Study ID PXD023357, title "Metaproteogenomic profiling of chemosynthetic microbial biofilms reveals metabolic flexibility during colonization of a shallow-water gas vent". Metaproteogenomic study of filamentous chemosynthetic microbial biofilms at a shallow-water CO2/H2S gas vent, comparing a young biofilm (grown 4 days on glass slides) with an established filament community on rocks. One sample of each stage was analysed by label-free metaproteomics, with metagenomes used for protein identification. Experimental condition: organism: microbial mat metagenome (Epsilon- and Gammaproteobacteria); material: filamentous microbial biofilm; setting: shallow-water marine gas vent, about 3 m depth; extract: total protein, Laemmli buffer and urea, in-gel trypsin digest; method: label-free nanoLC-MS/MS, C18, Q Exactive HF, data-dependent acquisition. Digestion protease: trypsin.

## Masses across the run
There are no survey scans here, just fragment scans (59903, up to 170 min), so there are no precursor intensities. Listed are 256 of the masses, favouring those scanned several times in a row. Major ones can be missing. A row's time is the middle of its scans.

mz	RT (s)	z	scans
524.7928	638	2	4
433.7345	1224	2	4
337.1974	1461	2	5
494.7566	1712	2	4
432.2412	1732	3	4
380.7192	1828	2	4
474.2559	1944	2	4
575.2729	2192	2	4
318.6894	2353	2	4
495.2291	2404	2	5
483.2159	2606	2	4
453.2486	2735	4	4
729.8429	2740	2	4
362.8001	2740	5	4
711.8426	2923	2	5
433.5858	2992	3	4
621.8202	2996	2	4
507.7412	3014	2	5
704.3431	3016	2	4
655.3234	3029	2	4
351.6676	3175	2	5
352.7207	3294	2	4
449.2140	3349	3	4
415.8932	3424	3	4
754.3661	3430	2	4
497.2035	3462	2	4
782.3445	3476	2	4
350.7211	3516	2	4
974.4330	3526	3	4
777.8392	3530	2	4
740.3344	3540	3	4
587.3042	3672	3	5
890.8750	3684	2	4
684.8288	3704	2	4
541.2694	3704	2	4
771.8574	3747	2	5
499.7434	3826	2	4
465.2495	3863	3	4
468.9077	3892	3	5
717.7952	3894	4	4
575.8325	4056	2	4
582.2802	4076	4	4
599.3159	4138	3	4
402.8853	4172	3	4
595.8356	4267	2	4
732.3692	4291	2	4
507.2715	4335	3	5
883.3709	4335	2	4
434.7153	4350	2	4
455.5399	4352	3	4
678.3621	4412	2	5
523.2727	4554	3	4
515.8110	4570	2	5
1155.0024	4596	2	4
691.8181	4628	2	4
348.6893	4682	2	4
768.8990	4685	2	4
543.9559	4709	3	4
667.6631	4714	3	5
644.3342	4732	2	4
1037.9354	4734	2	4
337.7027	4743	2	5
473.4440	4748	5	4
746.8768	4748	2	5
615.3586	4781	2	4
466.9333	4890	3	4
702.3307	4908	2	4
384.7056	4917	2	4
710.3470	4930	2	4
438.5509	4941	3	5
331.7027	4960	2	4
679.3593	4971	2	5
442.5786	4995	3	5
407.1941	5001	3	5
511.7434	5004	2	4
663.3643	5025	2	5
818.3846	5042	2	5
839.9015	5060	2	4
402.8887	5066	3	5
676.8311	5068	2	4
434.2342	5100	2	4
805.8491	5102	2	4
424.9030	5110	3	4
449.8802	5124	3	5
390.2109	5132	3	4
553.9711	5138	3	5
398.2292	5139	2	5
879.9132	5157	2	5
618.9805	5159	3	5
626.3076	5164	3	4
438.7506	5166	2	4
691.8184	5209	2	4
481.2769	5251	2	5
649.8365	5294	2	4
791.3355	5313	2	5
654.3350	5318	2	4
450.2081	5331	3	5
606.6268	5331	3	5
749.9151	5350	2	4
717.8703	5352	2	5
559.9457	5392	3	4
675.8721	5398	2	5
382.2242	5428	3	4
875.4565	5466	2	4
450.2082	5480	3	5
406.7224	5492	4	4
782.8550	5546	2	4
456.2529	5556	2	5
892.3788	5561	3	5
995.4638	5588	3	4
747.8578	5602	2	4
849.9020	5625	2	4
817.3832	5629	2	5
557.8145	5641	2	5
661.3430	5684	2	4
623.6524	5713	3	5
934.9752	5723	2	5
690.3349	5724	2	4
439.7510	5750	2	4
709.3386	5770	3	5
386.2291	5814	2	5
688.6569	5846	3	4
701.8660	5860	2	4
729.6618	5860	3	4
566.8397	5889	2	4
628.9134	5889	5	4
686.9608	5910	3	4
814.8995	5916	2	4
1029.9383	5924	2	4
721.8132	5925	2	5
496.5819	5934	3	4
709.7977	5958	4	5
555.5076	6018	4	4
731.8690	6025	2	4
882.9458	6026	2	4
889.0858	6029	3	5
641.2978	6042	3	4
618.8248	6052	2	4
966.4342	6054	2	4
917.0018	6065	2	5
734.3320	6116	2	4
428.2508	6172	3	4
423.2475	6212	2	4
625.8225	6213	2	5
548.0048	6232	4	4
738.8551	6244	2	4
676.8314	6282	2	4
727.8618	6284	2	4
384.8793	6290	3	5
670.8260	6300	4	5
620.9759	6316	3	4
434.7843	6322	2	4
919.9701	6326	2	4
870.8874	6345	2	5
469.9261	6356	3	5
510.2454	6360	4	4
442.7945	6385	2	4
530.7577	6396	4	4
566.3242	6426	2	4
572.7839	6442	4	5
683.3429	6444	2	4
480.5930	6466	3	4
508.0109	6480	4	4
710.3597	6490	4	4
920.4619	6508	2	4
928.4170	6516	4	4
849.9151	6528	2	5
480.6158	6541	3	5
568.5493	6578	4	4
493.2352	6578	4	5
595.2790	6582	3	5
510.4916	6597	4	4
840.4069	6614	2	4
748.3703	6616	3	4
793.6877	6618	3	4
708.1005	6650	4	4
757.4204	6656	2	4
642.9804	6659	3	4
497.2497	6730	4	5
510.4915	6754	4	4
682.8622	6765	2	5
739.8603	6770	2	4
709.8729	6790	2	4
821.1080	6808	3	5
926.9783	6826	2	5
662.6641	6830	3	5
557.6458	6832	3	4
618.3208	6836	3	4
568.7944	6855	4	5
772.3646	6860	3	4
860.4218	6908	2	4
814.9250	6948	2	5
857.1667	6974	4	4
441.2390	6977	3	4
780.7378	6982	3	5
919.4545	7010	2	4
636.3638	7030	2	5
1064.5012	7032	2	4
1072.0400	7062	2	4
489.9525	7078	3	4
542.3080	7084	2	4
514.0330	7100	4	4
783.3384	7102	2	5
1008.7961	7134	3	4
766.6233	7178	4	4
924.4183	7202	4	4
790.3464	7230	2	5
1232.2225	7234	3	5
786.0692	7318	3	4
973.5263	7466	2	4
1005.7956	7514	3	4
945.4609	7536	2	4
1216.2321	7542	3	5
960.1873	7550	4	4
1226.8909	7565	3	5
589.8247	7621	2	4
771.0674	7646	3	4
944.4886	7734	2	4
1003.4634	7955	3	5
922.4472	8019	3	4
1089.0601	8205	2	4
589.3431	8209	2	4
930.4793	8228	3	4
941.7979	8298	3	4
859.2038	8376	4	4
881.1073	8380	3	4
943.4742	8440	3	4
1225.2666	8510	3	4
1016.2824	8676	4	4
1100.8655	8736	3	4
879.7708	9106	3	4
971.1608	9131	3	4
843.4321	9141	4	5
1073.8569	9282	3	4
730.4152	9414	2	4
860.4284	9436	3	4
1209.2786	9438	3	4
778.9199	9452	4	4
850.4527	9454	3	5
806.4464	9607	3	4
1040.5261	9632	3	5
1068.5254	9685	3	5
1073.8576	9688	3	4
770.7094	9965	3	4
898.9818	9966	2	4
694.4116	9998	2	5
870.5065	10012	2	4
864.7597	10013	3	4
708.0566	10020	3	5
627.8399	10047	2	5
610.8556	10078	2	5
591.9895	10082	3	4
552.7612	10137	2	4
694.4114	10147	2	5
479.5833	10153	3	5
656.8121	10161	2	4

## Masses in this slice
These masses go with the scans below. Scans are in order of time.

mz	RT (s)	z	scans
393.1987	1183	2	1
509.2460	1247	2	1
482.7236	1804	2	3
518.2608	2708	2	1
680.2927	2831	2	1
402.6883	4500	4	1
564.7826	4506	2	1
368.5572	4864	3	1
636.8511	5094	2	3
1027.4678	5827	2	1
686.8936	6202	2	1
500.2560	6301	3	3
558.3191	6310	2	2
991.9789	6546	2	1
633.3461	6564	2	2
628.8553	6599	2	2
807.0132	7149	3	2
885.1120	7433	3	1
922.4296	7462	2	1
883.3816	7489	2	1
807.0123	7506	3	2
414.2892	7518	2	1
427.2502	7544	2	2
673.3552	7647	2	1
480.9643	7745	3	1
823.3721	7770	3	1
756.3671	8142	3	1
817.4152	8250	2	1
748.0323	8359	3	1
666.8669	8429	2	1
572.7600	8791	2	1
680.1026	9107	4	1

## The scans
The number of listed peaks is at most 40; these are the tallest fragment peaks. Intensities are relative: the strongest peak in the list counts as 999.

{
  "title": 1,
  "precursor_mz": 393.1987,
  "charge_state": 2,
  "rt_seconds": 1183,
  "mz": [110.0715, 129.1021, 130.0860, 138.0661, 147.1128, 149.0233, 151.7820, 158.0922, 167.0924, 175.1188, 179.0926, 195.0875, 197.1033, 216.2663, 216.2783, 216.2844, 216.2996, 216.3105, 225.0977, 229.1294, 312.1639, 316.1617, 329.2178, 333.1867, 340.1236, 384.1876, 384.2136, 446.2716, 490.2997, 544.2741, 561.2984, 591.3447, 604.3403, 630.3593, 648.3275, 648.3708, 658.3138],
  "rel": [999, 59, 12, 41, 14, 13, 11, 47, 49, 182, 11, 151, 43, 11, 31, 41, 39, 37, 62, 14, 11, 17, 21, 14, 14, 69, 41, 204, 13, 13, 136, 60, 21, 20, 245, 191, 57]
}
Interpretation: HSDLSAR (prob. 98%)
Fragment annotation: 110.0715 [imm. H]; 158.0922 [y1-NH3]; 175.1188 [y1]; 197.1033 [a2]; 225.0977 [b2]; 229.1294 [y2-NH3]; 316.1617 [y3-NH3]; 333.1867 [y3]; 340.1236 [b3]; 446.2716 [y4]; 544.2741 [y5-NH3]; 561.2984 [y5]; 648.3275 [y6]

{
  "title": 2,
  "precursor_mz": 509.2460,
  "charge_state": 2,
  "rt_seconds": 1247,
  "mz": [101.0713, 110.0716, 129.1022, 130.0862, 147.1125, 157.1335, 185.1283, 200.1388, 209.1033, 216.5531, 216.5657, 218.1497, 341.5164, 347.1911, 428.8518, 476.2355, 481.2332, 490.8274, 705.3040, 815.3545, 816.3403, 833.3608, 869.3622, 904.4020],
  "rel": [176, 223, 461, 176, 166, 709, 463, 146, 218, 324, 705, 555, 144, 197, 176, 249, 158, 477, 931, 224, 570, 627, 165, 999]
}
Interpretation: IAQNDEEAK (prob. 99%)
Fragment annotation: 101.0713 [imm. Q]; 129.1022 [y1-H2O]; 130.0862 [y1-NH3]; 147.1125 [y1]; 157.1335 [a2]; 185.1283 [b2]; 200.1388 [y2-H2O]; 218.1497 [y2]; 347.1911 [y3]; 476.2355 [y4]; 705.3040 [y6]; 815.3545 [y7-H2O]; 816.3403 [y7-NH3]; 833.3608 [y7]; 904.4020 [y8]

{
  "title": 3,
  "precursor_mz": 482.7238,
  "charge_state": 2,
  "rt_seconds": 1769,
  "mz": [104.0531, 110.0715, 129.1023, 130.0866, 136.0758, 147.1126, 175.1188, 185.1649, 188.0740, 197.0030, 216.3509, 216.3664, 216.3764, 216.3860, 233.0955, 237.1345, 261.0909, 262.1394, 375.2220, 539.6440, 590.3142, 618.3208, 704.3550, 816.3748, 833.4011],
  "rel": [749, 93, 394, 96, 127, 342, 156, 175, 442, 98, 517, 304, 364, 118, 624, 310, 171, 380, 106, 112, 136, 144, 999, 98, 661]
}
Interpretation: MENNTLDK (prob. 95%)
Fragment annotation: 104.0531 [imm. M]; 129.1023 [y1-H2O]; 130.0866 [y1-NH3]; 147.1126 [y1]; 233.0955 [a2]; 261.0909 [b2]; 262.1394 [y2]; 375.2220 [y3]; 590.3142 [y5]; 704.3550 [y6]; 816.3748 [y7-NH3]; 833.4011 [y7]

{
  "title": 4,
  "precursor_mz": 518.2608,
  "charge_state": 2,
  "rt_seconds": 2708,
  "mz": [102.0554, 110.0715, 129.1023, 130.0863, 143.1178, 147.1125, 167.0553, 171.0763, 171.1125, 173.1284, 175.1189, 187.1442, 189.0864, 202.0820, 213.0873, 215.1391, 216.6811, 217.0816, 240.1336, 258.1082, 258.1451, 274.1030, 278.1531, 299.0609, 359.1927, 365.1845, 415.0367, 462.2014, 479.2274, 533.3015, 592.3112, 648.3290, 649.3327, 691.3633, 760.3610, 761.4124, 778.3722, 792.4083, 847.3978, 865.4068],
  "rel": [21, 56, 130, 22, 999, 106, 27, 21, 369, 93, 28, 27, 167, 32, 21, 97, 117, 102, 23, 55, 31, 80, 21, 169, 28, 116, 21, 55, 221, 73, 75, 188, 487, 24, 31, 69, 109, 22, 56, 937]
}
Interpretation: AVSQ(deam)GINSMK (prob. 99%)
Fragment annotation: 129.1023 [y1-H2O]; 130.0863 [y1-NH3]; 143.1178 [a2]; 147.1125 [y1]; 171.1125 [b2]; 189.0864 [SQ(deam)-CO internal]; 202.0820 [NS internal]; 217.0816 [SQ(deam) internal]; 240.1336 [b3-H2O]; 258.1451 [b3]; 274.1030 [SQ(deam)G internal]; 278.1531 [y2]; 365.1845 [y3]; 462.2014 [y4-NH3]; 479.2274 [y4]; 592.3112 [y5]; 649.3327 [y6]; 760.3610 [y7-H2O]; 778.3722 [y7]; 847.3978 [y8-H2O]; 865.4068 [y8]

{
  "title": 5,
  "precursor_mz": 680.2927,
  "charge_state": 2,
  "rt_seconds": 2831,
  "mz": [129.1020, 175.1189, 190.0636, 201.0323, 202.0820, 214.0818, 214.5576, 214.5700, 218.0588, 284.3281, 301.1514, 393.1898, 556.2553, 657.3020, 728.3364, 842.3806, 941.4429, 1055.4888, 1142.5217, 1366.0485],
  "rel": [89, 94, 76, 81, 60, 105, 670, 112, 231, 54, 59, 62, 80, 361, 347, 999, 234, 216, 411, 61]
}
Interpretation: GC(cam)SNVNATYSMR (prob. 99%)
Fragment annotation: 175.1189 [y1]; 190.0636 [a2]; 202.0820 [SN internal]; 218.0588 [b2]; 301.1514 [SNV internal]; 393.1898 [y3]; 556.2553 [y4]; 657.3020 [y5]; 728.3364 [y6]; 842.3806 [y7]; 941.4429 [y8]; 1055.4888 [y9]; 1142.5217 [y10]

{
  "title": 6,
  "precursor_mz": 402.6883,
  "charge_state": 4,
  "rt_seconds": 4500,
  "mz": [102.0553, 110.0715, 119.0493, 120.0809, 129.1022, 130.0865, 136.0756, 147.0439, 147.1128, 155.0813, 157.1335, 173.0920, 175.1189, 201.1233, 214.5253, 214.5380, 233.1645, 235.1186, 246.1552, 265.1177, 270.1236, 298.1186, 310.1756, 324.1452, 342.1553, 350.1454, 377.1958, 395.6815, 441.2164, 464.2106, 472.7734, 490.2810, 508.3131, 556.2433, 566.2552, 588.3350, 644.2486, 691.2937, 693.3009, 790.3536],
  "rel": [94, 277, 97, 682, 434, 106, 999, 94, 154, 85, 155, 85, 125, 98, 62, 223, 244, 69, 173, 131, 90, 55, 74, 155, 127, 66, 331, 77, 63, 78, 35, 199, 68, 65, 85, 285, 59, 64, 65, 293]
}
Interpretation: YEALGFHPHDMYK (prob. 99%)
Fragment annotation: 102.0553 [imm. E]; 110.0715 [imm. H]; 120.0809 [imm. F]; 129.1022 [y1-H2O]; 130.0865 [y1-NH3]; 136.0756 [imm. Y]; 147.1128 [y1]; 235.1186 [HP internal]; 265.1177 [a2]; 310.1756 [y2]; 342.1553 [GFH internal]; 350.1454 [PHD internal]; 395.6815 [y6^2]; 441.2164 [y3]; 464.2106 [y7^2]; 556.2433 [y4]; 566.2552 [y9^2]; 644.2486 [PHDMY internal]; 693.3009 [y5]; 790.3536 [y6]

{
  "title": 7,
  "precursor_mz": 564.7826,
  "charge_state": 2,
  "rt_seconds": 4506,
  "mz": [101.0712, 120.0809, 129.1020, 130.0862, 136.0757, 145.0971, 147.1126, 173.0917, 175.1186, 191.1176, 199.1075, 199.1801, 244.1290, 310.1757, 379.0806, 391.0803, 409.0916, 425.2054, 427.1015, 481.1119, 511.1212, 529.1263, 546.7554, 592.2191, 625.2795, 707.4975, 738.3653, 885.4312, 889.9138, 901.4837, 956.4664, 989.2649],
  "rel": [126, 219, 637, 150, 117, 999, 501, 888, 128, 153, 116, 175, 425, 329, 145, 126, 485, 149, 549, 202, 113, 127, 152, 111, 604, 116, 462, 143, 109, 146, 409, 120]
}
Interpretation: TAAFIAEDYK (prob. 99%)
Fragment annotation: 120.0809 [imm. F]; 129.1020 [y1-H2O]; 130.0862 [y1-NH3]; 136.0757 [imm. Y]; 145.0971 [a2]; 147.1126 [y1]; 173.0917 [b2]; 244.1290 [b3]; 310.1757 [y2]; 425.2054 [y3]; 625.2795 [y5]; 738.3653 [y6]; 885.4312 [y7]; 956.4664 [y8]

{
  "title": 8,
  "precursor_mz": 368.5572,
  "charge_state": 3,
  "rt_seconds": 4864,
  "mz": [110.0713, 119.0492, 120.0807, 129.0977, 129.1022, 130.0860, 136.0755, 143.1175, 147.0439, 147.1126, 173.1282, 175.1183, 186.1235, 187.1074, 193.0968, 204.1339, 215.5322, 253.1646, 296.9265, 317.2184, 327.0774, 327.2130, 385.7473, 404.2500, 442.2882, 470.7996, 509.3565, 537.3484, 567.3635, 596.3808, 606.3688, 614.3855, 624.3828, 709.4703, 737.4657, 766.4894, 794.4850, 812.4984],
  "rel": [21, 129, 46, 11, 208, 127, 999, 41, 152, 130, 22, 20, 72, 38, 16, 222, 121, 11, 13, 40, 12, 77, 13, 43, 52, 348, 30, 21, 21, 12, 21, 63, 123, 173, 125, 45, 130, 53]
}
Interpretation: YGIRPLSLGK (prob. 99%)
Fragment annotation: 129.1022 [y1-H2O]; 130.0860 [y1-NH3]; 136.0755 [imm. Y]; 147.1126 [y1]; 186.1235 [y2-H2O]; 187.1074 [y2-NH3]; 193.0968 [a2]; 204.1339 [y2]; 317.2184 [y3]; 327.2130 [GIR internal]; 385.7473 [y7^2]; 404.2500 [y4]; 442.2882 [y8^2]; 470.7996 [y9^2]; 596.3808 [y6-H2O]; 614.3855 [y6]

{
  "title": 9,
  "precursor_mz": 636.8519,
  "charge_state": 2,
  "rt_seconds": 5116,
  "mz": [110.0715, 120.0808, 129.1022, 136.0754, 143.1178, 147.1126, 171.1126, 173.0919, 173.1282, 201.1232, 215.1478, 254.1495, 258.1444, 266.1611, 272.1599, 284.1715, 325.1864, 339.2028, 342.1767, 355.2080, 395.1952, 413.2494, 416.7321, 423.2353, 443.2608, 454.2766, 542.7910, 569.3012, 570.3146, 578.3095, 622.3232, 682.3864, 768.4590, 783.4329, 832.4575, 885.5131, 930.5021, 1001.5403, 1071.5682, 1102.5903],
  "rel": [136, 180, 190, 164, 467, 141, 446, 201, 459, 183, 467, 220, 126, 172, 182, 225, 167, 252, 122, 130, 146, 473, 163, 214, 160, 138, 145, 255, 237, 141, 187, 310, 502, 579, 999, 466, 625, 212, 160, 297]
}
Interpretation: GLGGGVPIGAVM(ox)TK (prob. 90%)
Fragment annotation: 129.1022 [y1-H2O]; 143.1178 [a2]; 147.1126 [y1]; 171.1126 [b2]; 254.1495 [GVP internal]; 339.2028 [PIGA internal]; 342.1767 [b5]; 395.1952 [y3]; 416.7321 [y8^2]; 423.2353 [b6-H2O]; 542.7910 [y12-H2O^2]; 622.3232 [y6]; 768.4590 [y8-CH4SO]; 832.4575 [y8]; 1102.5903 [y12]

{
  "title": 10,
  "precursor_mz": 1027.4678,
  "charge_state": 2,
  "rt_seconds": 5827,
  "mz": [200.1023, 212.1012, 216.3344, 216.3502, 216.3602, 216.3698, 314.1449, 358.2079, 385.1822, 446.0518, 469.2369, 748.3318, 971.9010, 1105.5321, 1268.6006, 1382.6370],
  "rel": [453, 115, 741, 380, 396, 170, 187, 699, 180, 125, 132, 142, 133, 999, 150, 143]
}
Interpretation: AQNAESANYPFC(cam)TIEPNK (prob. 90%)
Fragment annotation: 200.1023 [b2]; 212.1012 [PN internal]; 314.1449 [b3]; 358.2079 [y3]; 385.1822 [b4]; 469.2369 [y4-H2O]; 748.3318 [PFC(cam)TIE internal]; 1105.5321 [y9]; 1268.6006 [y10]; 1382.6370 [y11]

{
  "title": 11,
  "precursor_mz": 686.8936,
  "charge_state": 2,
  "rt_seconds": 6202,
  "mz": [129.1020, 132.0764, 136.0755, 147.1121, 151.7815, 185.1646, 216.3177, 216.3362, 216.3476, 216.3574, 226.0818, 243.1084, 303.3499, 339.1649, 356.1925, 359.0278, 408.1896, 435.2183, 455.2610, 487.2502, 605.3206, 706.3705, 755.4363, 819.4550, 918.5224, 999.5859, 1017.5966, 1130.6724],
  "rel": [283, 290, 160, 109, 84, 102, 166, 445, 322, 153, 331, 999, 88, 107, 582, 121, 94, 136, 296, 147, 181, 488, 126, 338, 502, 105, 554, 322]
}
Interpretation: NQLVVITGISGSGK (prob. 99%)
Fragment annotation: 129.1020 [y1-H2O]; 147.1121 [y1]; 226.0818 [b2-NH3]; 243.1084 [b2]; 339.1649 [b3-NH3]; 356.1925 [b3]; 435.2183 [y5]; 455.2610 [b4]; 605.3206 [y7]; 706.3705 [y8]; 819.4550 [y9]; 918.5224 [y10]; 999.5859 [y11-H2O]; 1017.5966 [y11]; 1130.6724 [y12]

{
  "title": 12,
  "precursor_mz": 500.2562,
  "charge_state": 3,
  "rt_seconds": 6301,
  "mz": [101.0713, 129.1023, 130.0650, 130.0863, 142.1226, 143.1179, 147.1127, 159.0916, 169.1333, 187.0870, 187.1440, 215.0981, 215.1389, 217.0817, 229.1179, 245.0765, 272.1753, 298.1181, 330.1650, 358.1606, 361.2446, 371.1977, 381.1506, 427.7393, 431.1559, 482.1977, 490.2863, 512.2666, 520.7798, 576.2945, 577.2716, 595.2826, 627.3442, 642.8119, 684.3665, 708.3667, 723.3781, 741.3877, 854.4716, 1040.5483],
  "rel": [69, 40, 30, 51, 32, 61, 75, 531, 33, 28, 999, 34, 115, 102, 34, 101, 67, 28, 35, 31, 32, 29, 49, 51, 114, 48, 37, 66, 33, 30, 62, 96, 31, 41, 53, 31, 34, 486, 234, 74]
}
Interpretation: TLDEWLGGHETLK (prob. 99%)
Fragment annotation: 129.1023 [y1-H2O]; 130.0863 [y1-NH3]; 147.1127 [y1]; 159.0916 [imm. W]; 187.1440 [a2]; 215.1389 [b2]; 217.0817 [DE-CO internal]; 229.1179 [LD internal]; 245.0765 [DE internal]; 330.1650 [b3]; 358.1606 [LDE internal]; 361.2446 [y3]; 371.1977 [y7^2]; 381.1506 [GGHE internal]; 427.7393 [y8^2]; 431.1559 [DEW internal]; 490.2863 [y4]; 512.2666 [y9-NH3^2]; 520.7798 [y9^2]; 576.2945 [y10-H2O^2]; 627.3442 [y5]; 642.8119 [y11^2]; 684.3665 [y6]; 723.3781 [y7-H2O]; 741.3877 [y7]; 854.4716 [y8]; 1040.5483 [y9]

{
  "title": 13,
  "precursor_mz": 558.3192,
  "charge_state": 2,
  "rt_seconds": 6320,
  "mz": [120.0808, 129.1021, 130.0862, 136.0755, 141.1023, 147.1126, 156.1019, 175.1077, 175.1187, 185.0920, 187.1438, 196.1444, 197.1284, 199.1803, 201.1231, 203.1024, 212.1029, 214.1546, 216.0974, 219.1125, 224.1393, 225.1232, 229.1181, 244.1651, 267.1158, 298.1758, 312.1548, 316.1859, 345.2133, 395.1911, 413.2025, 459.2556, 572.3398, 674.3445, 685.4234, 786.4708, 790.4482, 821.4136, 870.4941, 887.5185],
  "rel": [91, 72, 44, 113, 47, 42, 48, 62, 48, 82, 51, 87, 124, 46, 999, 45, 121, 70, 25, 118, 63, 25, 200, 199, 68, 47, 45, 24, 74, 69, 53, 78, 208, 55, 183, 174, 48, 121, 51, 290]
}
Interpretation: DITTILNTPK (prob. 99%)
Fragment annotation: 129.1021 [y1-H2O]; 130.0862 [y1-NH3]; 147.1126 [y1]; 175.1077 [TT-CO internal]; 185.0920 [TT-H2O internal]; 201.1231 [a2]; 203.1024 [TT internal]; 216.0974 [NT internal]; 229.1181 [b2]; 244.1651 [y2]; 298.1758 [ITT-H2O internal]; 312.1548 [b3-H2O]; 316.1859 [ITT internal]; 345.2133 [y3]; 413.2025 [b4-H2O]; 459.2556 [y4]; 572.3398 [y5]; 685.4234 [y6]; 786.4708 [y7]; 870.4941 [y8-NH3]; 887.5185 [y8]

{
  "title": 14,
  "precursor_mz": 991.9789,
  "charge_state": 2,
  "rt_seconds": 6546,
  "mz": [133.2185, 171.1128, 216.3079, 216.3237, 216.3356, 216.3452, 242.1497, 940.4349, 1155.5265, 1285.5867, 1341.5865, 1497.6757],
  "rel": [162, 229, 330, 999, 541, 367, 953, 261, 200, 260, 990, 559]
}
Interpretation: GLALMGVGESTGNSAAYDAAK (prob. 90%)
Fragment annotation: 171.1128 [b2]; 242.1497 [b3]; 1155.5265 [y12]; 1341.5865 [y14]; 1497.6757 [y16]

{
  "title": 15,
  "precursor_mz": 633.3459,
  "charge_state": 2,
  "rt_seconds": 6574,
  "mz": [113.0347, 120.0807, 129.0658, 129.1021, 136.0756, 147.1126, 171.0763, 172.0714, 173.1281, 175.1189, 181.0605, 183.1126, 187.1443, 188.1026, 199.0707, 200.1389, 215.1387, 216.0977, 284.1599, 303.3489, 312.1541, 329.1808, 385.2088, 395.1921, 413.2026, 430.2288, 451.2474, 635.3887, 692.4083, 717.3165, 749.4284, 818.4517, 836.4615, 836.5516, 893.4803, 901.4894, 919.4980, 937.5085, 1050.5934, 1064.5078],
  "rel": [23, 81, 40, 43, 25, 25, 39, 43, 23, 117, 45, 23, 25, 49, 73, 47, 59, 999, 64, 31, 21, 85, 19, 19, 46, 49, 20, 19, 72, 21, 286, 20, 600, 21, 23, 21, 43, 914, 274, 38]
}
Interpretation: TNITSGGSIFLR (prob. 99%)
Fragment annotation: 120.0807 [imm. F]; 175.1189 [y1]; 187.1443 [IT-CO internal]; 188.1026 [a2]; 199.0707 [b2-NH3]; 215.1387 [IT internal]; 216.0977 [b2]; 312.1541 [b3-NH3]; 329.1808 [b3]; 413.2026 [b4-NH3]; 430.2288 [b4]; 635.3887 [y5]; 692.4083 [y6]; 749.4284 [y7]; 818.4517 [y8-H2O]; 836.4615 [y8]; 919.4980 [y9-H2O]; 937.5085 [y9]; 1050.5934 [y10]

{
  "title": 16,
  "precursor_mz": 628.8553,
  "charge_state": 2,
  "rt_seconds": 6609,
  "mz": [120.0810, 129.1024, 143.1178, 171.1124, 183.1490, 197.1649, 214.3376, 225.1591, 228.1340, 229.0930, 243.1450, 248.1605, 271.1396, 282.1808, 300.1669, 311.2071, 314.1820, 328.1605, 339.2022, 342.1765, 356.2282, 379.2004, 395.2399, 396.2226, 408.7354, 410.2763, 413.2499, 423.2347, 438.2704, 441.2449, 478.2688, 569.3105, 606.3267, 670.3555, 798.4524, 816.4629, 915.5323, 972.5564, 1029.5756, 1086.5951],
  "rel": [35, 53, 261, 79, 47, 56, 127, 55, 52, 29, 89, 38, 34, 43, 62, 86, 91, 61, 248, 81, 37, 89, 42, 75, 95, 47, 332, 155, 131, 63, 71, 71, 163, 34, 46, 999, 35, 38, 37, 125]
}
Against scan 9, this peptide measures about 15.99 Da lighter. The peaks in common include scan 9's b2 and b5. Shifted by that mass, divided by the ion's charge: scan 9's y3 to 379.2004, y6 to 606.3267, y8 to 816.4629, y8^2 to 408.7354, y12 to 1086.5951.
Interpretation: GLGGGVPIGAVMTK (prob. 99%)
Fragment annotation: 129.1024 [y1-H2O]; 143.1178 [a2]; 171.1124 [b2]; 228.1340 [b3]; 248.1605 [y2]; 271.1396 [GGGV internal]; 314.1820 [a5]; 339.2022 [PIGA internal]; 342.1765 [b5]; 379.2004 [y3]; 408.7354 [y8^2]; 413.2499 [a6]; 423.2347 [b6-H2O]; 438.2704 [PIGAV internal]; 441.2449 [b6]; 478.2688 [y4]; 569.3105 [PIGAVM internal]; 606.3267 [y6]; 798.4524 [y8-H2O]; 816.4629 [y8]; 915.5323 [y9]; 972.5564 [y10]; 1029.5756 [y11]; 1086.5951 [y12]

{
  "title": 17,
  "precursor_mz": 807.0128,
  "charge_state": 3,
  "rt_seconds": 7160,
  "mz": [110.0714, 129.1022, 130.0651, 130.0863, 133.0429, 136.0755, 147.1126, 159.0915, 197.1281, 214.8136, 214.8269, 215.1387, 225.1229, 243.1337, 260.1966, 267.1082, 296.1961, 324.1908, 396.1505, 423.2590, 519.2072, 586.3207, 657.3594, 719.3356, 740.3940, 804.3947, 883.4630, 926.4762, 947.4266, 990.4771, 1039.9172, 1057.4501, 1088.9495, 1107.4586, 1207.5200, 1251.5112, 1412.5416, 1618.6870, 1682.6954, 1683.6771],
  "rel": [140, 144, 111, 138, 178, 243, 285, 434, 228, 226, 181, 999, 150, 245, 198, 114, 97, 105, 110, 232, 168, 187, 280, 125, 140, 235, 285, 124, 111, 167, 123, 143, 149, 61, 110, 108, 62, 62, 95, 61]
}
Interpretation: ELVEEHPMC(cam)SGC(cam)WM(ox)AYYIK (prob. 99%)
Fragment annotation: 110.0714 [imm. H]; 129.1022 [y1-H2O]; 130.0863 [y1-NH3]; 133.0429 [imm. C(cam)]; 136.0755 [imm. Y]; 147.1126 [y1]; 159.0915 [imm. W]; 215.1387 [a2]; 225.1229 [b2-H2O]; 243.1337 [b2]; 260.1966 [y2]; 267.1082 [EH internal]; 324.1908 [b3-H2O]; 396.1505 [EEH internal]; 423.2590 [y3]; 586.3207 [y4]; 657.3594 [y5]; 719.3356 [b6-H2O]; 740.3940 [y6-CH4SO]; 804.3947 [y6]; 926.4762 [y7-CH4SO]; 947.4266 [b8-H2O]; 990.4771 [y7]; 1088.9495 [y17^2]; 1107.4586 [b9-H2O]; 1207.5200 [y9]; 1251.5112 [b11-H2O]; 1618.6870 [y13-CH4SO]; 1682.6954 [y13]

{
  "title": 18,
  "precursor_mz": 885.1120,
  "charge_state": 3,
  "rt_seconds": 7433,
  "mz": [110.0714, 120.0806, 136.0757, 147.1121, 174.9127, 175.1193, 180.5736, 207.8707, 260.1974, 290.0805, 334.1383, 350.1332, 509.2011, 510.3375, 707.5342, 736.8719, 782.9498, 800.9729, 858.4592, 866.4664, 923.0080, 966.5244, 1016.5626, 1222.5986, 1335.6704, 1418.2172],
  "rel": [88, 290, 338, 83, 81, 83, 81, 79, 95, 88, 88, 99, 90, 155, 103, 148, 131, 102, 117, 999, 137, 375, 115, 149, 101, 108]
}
Interpretation: FGEC(cam)EVSLPGGC(cam)AIGQRPIDLHLK (prob. 90%)
Fragment annotation: 110.0714 [imm. H]; 120.0806 [imm. F]; 147.1121 [y1]; 260.1974 [y2]; 290.0805 [EC(cam) internal]; 334.1383 [b3]; 510.3375 [y4]; 866.4664 [y16^2]; 923.0080 [y17^2]; 966.5244 [y18^2]

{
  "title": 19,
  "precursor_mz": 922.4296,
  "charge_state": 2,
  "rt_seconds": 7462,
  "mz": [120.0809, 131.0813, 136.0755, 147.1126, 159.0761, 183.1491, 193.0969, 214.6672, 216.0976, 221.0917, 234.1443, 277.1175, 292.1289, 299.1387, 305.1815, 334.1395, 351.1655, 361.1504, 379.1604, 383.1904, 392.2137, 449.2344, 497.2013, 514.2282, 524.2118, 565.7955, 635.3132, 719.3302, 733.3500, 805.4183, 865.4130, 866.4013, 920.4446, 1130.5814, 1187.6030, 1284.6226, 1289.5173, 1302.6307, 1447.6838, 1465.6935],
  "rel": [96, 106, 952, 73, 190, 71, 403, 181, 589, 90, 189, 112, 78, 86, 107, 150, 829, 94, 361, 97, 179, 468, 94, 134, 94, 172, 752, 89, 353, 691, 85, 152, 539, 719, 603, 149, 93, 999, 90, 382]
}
Interpretation: unknown

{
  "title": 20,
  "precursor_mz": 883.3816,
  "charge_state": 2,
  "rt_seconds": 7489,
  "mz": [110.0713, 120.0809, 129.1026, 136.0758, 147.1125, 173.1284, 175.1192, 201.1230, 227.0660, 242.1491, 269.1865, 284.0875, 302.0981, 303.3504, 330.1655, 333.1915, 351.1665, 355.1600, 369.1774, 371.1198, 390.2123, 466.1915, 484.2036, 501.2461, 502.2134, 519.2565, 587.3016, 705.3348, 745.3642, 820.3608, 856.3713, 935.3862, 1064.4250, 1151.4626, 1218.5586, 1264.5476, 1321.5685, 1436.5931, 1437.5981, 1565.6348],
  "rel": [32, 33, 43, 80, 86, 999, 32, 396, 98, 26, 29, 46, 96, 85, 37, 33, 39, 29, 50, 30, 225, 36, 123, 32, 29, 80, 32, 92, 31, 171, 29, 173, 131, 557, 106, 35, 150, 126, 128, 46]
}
Interpretation: no confident match

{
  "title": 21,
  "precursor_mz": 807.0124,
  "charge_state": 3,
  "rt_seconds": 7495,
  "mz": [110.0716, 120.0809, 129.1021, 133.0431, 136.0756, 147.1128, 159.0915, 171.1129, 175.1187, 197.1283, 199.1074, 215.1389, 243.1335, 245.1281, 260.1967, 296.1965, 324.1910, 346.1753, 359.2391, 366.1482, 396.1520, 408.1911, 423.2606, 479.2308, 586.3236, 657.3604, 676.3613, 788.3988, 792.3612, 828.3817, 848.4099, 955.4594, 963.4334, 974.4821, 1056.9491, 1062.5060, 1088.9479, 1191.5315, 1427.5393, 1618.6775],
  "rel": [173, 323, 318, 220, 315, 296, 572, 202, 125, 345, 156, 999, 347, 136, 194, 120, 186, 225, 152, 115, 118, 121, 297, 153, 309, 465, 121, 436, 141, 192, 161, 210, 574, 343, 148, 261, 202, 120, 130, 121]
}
Same precursor as scan 17, but 6 min later. A modification may sit on another residue here, which would move the fragments between the two sites. The peaks in common include that scan's b2, y1, y2, y3, y4, y5 and y17^2.
Interpretation: ELVEEHPM(ox)C(cam)SGC(cam)WMAYYIK (prob. 99%)
Fragment annotation: 110.0716 [imm. H]; 129.1021 [y1-H2O]; 133.0431 [imm. C(cam)]; 136.0756 [imm. Y]; 147.1128 [y1]; 159.0915 [imm. W]; 215.1389 [a2]; 243.1335 [b2]; 260.1967 [y2]; 324.1910 [b3-H2O]; 366.1482 [MAY internal]; 396.1520 [EEH internal]; 423.2606 [y3]; 479.2308 [y7-NH3^2]; 586.3236 [y4]; 657.3604 [y5]; 788.3988 [y6]; 974.4821 [y7]; 1056.9491 [y17-CH4SO^2]; 1088.9479 [y17^2]; 1191.5315 [y9]; 1427.5393 [b12-H2O]; 1618.6775 [y13-CH4SO]

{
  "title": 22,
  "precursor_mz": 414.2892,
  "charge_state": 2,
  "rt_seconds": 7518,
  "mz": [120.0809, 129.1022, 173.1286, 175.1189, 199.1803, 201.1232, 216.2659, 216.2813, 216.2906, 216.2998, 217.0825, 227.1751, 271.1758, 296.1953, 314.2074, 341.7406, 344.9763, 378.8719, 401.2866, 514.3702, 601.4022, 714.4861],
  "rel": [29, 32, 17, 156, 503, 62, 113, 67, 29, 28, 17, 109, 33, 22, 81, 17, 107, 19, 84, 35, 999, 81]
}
Interpretation: IISILLR (prob. 90%)
Fragment annotation: 173.1286 [IS-CO internal]; 175.1189 [y1]; 199.1803 [a2]; 201.1232 [IS internal]; 227.1751 [b2]; 271.1758 [y2-NH3]; 296.1953 [b3-H2O]; 314.2074 [b3]; 401.2866 [y3]; 514.3702 [y4]; 601.4022 [y5]; 714.4861 [y6]

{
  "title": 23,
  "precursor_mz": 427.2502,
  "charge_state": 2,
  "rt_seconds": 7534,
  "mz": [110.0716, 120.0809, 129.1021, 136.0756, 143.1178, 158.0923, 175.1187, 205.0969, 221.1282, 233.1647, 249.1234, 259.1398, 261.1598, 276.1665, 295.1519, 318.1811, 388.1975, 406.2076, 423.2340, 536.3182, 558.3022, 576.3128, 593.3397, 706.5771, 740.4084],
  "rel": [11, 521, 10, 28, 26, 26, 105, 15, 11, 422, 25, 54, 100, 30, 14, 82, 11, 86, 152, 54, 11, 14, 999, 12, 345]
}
Interpretation: LFGIFTR (prob. 55%); alternatively LFGLFTR (prob. 45%)
Leucine and isoleucine cannot be told apart here.
Fragment annotation, assuming the first: 120.0809 [imm. F]; 158.0923 [y1-NH3]; 175.1187 [y1]; 205.0969 [FG internal]; 221.1282 [FT-CO internal]; 233.1647 [a2]; 249.1234 [FT internal]; 259.1398 [y2-NH3]; 261.1598 [b2]; 276.1665 [y2]; 318.1811 [b3]; 406.2076 [y3-NH3]; 423.2340 [y3]; 536.3182 [y4]; 576.3128 [y5-NH3]; 593.3397 [y5]; 740.4084 [y6]

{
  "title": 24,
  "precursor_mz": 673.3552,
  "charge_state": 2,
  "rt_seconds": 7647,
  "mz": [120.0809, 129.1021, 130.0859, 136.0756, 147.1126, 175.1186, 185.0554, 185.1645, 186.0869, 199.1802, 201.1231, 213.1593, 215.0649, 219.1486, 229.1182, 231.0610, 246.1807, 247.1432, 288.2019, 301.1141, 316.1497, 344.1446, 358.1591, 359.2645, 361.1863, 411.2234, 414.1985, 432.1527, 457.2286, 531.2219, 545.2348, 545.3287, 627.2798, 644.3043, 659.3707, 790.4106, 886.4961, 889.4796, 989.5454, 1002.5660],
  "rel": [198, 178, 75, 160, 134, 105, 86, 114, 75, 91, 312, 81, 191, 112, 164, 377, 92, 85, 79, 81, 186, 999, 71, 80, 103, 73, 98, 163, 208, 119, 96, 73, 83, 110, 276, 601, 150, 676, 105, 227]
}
Interpretation: DDLLVMNADIVK (prob. 99%)
Fragment annotation: 129.1021 [y1-H2O]; 130.0859 [y1-NH3]; 147.1126 [y1]; 185.1645 [LV-CO internal]; 186.0869 [NA internal]; 201.1231 [DL-CO internal]; 213.1593 [LV internal]; 229.1182 [DL internal]; 231.0610 [b2]; 246.1807 [y2]; 301.1141 [NAD internal]; 316.1497 [a3]; 344.1446 [b3]; 359.2645 [y3]; 414.1985 [NADI internal]; 432.1527 [MNAD internal]; 457.2286 [b4]; 545.3287 [y5]; 659.3707 [y6]; 790.4106 [y7]; 889.4796 [y8]; 1002.5660 [y9]

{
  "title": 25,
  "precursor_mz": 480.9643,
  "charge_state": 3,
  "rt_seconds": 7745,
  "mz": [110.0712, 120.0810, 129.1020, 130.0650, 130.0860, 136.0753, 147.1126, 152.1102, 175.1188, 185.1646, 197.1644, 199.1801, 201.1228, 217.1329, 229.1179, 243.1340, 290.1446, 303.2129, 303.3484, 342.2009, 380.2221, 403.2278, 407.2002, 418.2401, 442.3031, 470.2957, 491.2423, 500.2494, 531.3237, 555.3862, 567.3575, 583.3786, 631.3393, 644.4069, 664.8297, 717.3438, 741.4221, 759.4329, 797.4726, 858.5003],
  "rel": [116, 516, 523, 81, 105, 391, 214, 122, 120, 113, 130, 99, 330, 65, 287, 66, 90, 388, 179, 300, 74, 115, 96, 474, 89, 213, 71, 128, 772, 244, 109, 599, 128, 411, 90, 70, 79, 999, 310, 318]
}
Interpretation: KIDLIVDLIDRK (prob. 99%)
Fragment annotation: 129.1020 [y1-H2O]; 130.0860 [y1-NH3]; 147.1126 [y1]; 152.1102 [y2^2]; 201.1228 [ID-CO internal]; 229.1179 [ID internal]; 303.2129 [y2]; 342.2009 [IDL internal]; 380.2221 [y6^2]; 418.2401 [y3]; 442.3031 [a4]; 470.2957 [b4]; 531.3237 [y4]; 555.3862 [a5]; 583.3786 [b5]; 644.4069 [y5]; 741.4221 [y6-H2O]; 759.4329 [y6]; 797.4726 [b7]; 858.5003 [y7]

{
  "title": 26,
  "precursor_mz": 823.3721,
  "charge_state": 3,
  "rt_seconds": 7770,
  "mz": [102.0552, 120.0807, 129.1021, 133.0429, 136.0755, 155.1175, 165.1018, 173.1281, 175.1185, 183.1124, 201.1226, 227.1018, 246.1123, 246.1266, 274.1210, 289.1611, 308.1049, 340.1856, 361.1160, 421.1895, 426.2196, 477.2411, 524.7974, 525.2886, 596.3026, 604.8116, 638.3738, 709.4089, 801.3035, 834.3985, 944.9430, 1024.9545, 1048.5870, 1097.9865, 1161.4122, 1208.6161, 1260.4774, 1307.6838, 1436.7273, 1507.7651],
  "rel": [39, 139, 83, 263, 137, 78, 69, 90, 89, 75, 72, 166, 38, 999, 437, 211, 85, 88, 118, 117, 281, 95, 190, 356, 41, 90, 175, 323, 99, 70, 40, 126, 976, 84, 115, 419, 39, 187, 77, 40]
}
Interpretation: C(cam)IFC(cam)GYC(cam)AEVC(cam)PELAIVHGGR (prob. 99%)
Fragment annotation: 102.0552 [imm. E]; 120.0807 [imm. F]; 133.0429 [a1]; 136.0755 [imm. Y]; 175.1185 [y1]; 227.1018 [PE internal]; 246.1266 [a2]; 274.1210 [b2]; 289.1611 [y3]; 308.1049 [FC(cam) internal]; 340.1856 [PEL internal]; 361.1160 [C(cam)AE internal]; 421.1895 [b3]; 426.2196 [y4]; 524.7974 [y10^2]; 525.2886 [y5]; 596.3026 [y11-NH3^2]; 604.8116 [y11^2]; 638.3738 [y6]; 709.4089 [y7]; 801.3035 [b6]; 834.3985 [y15^2]; 1048.5870 [y10]; 1097.9865 [y19^2]; 1161.4122 [b9]; 1208.6161 [y11]; 1260.4774 [b10]; 1307.6838 [y12]; 1436.7273 [y13]; 1507.7651 [y14]

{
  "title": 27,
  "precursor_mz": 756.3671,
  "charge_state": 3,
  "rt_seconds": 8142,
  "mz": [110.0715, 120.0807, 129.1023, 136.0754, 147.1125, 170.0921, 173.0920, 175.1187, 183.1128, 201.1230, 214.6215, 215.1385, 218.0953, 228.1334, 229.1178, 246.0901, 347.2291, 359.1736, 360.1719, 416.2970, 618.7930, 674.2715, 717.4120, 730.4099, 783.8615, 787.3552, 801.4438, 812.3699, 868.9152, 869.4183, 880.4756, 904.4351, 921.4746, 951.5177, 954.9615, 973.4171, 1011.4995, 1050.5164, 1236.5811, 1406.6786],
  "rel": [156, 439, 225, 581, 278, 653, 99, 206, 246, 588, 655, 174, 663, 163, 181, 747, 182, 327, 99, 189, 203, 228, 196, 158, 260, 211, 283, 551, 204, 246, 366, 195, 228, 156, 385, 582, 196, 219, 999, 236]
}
Interpretation: NMITALGC(cam)GIGEEFNEDKLR (prob. 99%)
Fragment annotation: 120.0807 [imm. F]; 173.0920 [TA internal]; 175.1187 [y1]; 215.1385 [IT internal]; 218.0953 [a2]; 228.1334 [GIG internal]; 246.0901 [b2]; 359.1736 [b3]; 416.2970 [y3]; 618.7930 [y10^2]; 783.8615 [y13^2]; 812.3699 [y14^2]; 868.9152 [y15^2]; 869.4183 [y15^2+i]; 904.4351 [y16^2]; 921.4746 [y7]; 954.9615 [y17^2]; 1011.4995 [y18^2]; 1050.5164 [y8]; 1236.5811 [y10]; 1406.6786 [y12]

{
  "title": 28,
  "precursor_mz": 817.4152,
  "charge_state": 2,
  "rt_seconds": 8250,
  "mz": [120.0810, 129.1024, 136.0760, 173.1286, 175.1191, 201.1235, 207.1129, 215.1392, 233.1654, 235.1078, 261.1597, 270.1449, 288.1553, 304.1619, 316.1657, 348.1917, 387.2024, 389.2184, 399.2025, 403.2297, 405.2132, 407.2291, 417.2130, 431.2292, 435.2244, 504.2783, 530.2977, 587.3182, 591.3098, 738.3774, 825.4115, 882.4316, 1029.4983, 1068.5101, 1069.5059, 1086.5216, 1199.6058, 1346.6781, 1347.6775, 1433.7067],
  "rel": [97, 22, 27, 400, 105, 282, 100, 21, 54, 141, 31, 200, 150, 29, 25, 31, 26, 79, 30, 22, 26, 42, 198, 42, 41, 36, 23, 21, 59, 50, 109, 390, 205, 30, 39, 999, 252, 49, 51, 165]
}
Interpretation: TVSFIGFGSFSTVER (prob. 99%)
Fragment annotation: 120.0810 [imm. F]; 173.1286 [a2]; 175.1191 [y1]; 201.1235 [b2]; 207.1129 [SF-CO internal]; 233.1654 [FI-CO internal]; 235.1078 [SF internal]; 261.1597 [FI internal]; 270.1449 [b3-H2O]; 288.1553 [b3]; 304.1619 [y2]; 348.1917 [SFI internal]; 403.2297 [y3]; 405.2132 [SFIG internal]; 407.2291 [a4]; 417.2130 [b4-H2O]; 435.2244 [b4]; 504.2783 [y4]; 530.2977 [b5-H2O]; 587.3182 [b6-H2O]; 591.3098 [y5]; 738.3774 [y6]; 825.4115 [y7]; 882.4316 [y8]; 1029.4983 [y9]; 1068.5101 [y10-H2O]; 1069.5059 [y10-H2O+i]; 1086.5216 [y10]; 1199.6058 [y11]; 1346.6781 [y12]; 1347.6775 [y12+i]; 1433.7067 [y13]

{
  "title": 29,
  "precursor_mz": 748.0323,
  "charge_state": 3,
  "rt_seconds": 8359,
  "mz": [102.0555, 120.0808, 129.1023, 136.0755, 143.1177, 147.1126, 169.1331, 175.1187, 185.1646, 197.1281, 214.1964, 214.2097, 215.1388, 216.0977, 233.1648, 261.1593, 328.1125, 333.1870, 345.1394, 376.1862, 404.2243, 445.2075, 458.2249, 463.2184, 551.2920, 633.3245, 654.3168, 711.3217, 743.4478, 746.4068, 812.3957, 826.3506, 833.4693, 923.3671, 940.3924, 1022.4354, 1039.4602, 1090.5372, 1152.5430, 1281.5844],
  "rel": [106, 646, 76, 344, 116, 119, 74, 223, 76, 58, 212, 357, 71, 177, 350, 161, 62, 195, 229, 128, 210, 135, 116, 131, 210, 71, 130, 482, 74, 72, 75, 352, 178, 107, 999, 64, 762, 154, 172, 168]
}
Interpretation: LFDSIGLSQEIVQDCFNGTR (prob. 99%)
Fragment annotation: 102.0555 [imm. E]; 120.0808 [imm. F]; 175.1187 [y1]; 216.0977 [SQ internal]; 233.1648 [a2]; 261.1593 [b2]; 333.1870 [y3]; 345.1394 [SQE internal]; 376.1862 [b3]; 445.2075 [b4-H2O]; 458.2249 [LSQE internal]; 463.2184 [b4]; 633.3245 [b6]; 746.4068 [b7]; 923.3671 [y8-NH3]; 940.3924 [y8]; 1022.4354 [y9-NH3]; 1039.4602 [y9]; 1090.5372 [b10]; 1152.5430 [y10]; 1281.5844 [y11]

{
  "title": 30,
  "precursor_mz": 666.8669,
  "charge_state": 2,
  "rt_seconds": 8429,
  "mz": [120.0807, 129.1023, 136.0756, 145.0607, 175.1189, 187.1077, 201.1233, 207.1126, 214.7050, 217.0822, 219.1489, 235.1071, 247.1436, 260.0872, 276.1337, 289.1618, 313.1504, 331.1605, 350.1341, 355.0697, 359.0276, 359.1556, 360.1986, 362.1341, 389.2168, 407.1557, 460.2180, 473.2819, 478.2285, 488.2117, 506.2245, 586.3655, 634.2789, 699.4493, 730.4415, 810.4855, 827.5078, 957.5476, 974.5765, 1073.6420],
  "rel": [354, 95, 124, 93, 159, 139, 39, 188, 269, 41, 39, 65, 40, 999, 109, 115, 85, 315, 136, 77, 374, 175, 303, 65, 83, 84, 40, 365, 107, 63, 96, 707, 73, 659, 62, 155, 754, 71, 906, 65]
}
Interpretation: SGDVFQILLANR (prob. 75%); alternatively SGDVFQLLLANR (prob. 25%)
Leucine and isoleucine cannot be told apart here.
Fragment annotation, assuming the first: 120.0807 [imm. F]; 145.0607 [b2]; 175.1189 [y1]; 219.1489 [VF-CO internal]; 247.1436 [VF internal]; 260.0872 [b3]; 276.1337 [FQ internal]; 289.1618 [y2]; 331.1605 [a4]; 359.1556 [b4]; 360.1986 [y3]; 389.2168 [FQI internal]; 473.2819 [y4]; 478.2285 [a5]; 488.2117 [b5-H2O]; 506.2245 [b5]; 586.3655 [y5]; 634.2789 [b6]; 699.4493 [y6]; 810.4855 [y7-NH3]; 827.5078 [y7]; 957.5476 [y8-NH3]; 974.5765 [y8]; 1073.6420 [y9]

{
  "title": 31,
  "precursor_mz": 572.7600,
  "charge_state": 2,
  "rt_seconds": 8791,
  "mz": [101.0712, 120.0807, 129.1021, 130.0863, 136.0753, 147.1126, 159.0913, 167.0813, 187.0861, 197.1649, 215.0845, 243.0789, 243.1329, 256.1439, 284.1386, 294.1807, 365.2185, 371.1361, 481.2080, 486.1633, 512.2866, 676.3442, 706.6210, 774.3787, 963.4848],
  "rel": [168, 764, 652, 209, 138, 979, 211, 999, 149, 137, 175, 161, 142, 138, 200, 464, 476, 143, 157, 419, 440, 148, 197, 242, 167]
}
Interpretation: (pyro)-QMQDFFAFK (prob. 99%)
Fragment annotation: 101.0712 [imm. Q]; 120.0807 [imm. F]; 129.1021 [y1-H2O]; 130.0863 [y1-NH3]; 147.1126 [y1]; 215.0845 [a2]; 243.0789 [b2]; 294.1807 [y2]; 365.2185 [y3]; 371.1361 [b3]; 481.2080 [DFFA internal]; 486.1633 [b4]; 512.2866 [y4]; 774.3787 [y6]

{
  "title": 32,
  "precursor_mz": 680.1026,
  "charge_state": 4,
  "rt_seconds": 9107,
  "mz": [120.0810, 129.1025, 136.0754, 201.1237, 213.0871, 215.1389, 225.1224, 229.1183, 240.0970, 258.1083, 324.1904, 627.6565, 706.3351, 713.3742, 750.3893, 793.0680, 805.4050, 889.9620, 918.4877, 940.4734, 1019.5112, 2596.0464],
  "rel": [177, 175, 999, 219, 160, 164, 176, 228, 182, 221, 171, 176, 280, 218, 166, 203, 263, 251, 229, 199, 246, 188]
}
Interpretation: (pyro)-QLVEQVSATLKDFDIEIVEQHHR (prob. 90%)
Fragment annotation: 120.0810 [imm. F]; 201.1237 [VE-CO internal]; 215.1389 [TL internal]; 225.1224 [b2]; 229.1183 [VE internal]; 240.0970 [EQ-H2O internal]; 258.1083 [EQ internal]; 324.1904 [b3]; 706.3351 [y5]; 805.4050 [y6]; 889.9620 [y14^2]; 918.4877 [y7]; 940.4734 [y15^2]; 1019.5112 [y17^2]

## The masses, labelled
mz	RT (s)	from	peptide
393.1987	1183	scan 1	HSDLSAR
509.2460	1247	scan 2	IAQNDEEAK
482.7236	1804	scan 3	MENNTLDK
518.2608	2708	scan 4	AVSQ(deam)GINSMK
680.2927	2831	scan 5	GC(cam)SNVNATYSMR
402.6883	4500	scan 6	YEALGFHPHDMYK
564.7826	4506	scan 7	TAAFIAEDYK
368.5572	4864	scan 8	YGIRPLSLGK
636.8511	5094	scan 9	GLGGGVPIGAVM(ox)TK
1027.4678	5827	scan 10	AQNAESANYPFC(cam)TIEPNK
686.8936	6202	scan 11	NQLVVITGISGSGK
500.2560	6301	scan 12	TLDEWLGGHETLK
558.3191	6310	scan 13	DITTILNTPK
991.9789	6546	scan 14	GLALMGVGESTGNSAAYDAAK
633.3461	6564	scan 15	TNITSGGSIFLR
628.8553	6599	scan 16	GLGGGVPIGAVMTK
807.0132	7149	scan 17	ELVEEHPMC(cam)SGC(cam)WM(ox)AYYIK
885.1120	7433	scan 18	FGEC(cam)EVSLPGGC(cam)AIGQRPIDLHLK
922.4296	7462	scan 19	unknown
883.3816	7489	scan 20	unknown
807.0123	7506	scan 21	ELVEEHPM(ox)C(cam)SGC(cam)WMAYYIK
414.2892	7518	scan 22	IISILLR
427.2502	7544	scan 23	LFGIFTR (I or L uncertain)
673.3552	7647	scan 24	DDLLVMNADIVK
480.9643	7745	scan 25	KIDLIVDLIDRK
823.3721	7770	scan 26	C(cam)IFC(cam)GYC(cam)AEVC(cam)PELAIVHGGR
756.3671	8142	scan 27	NMITALGC(cam)GIGEEFNEDKLR
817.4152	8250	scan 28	TVSFIGFGSFSTVER
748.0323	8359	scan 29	LFDSIGLSQEIVQDCFNGTR
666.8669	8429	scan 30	SGDVFQILLANR (I or L uncertain)
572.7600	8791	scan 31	(pyro)-QMQDFFAFK
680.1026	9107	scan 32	(pyro)-QLVEQVSATLKDFDIEIVEQHHR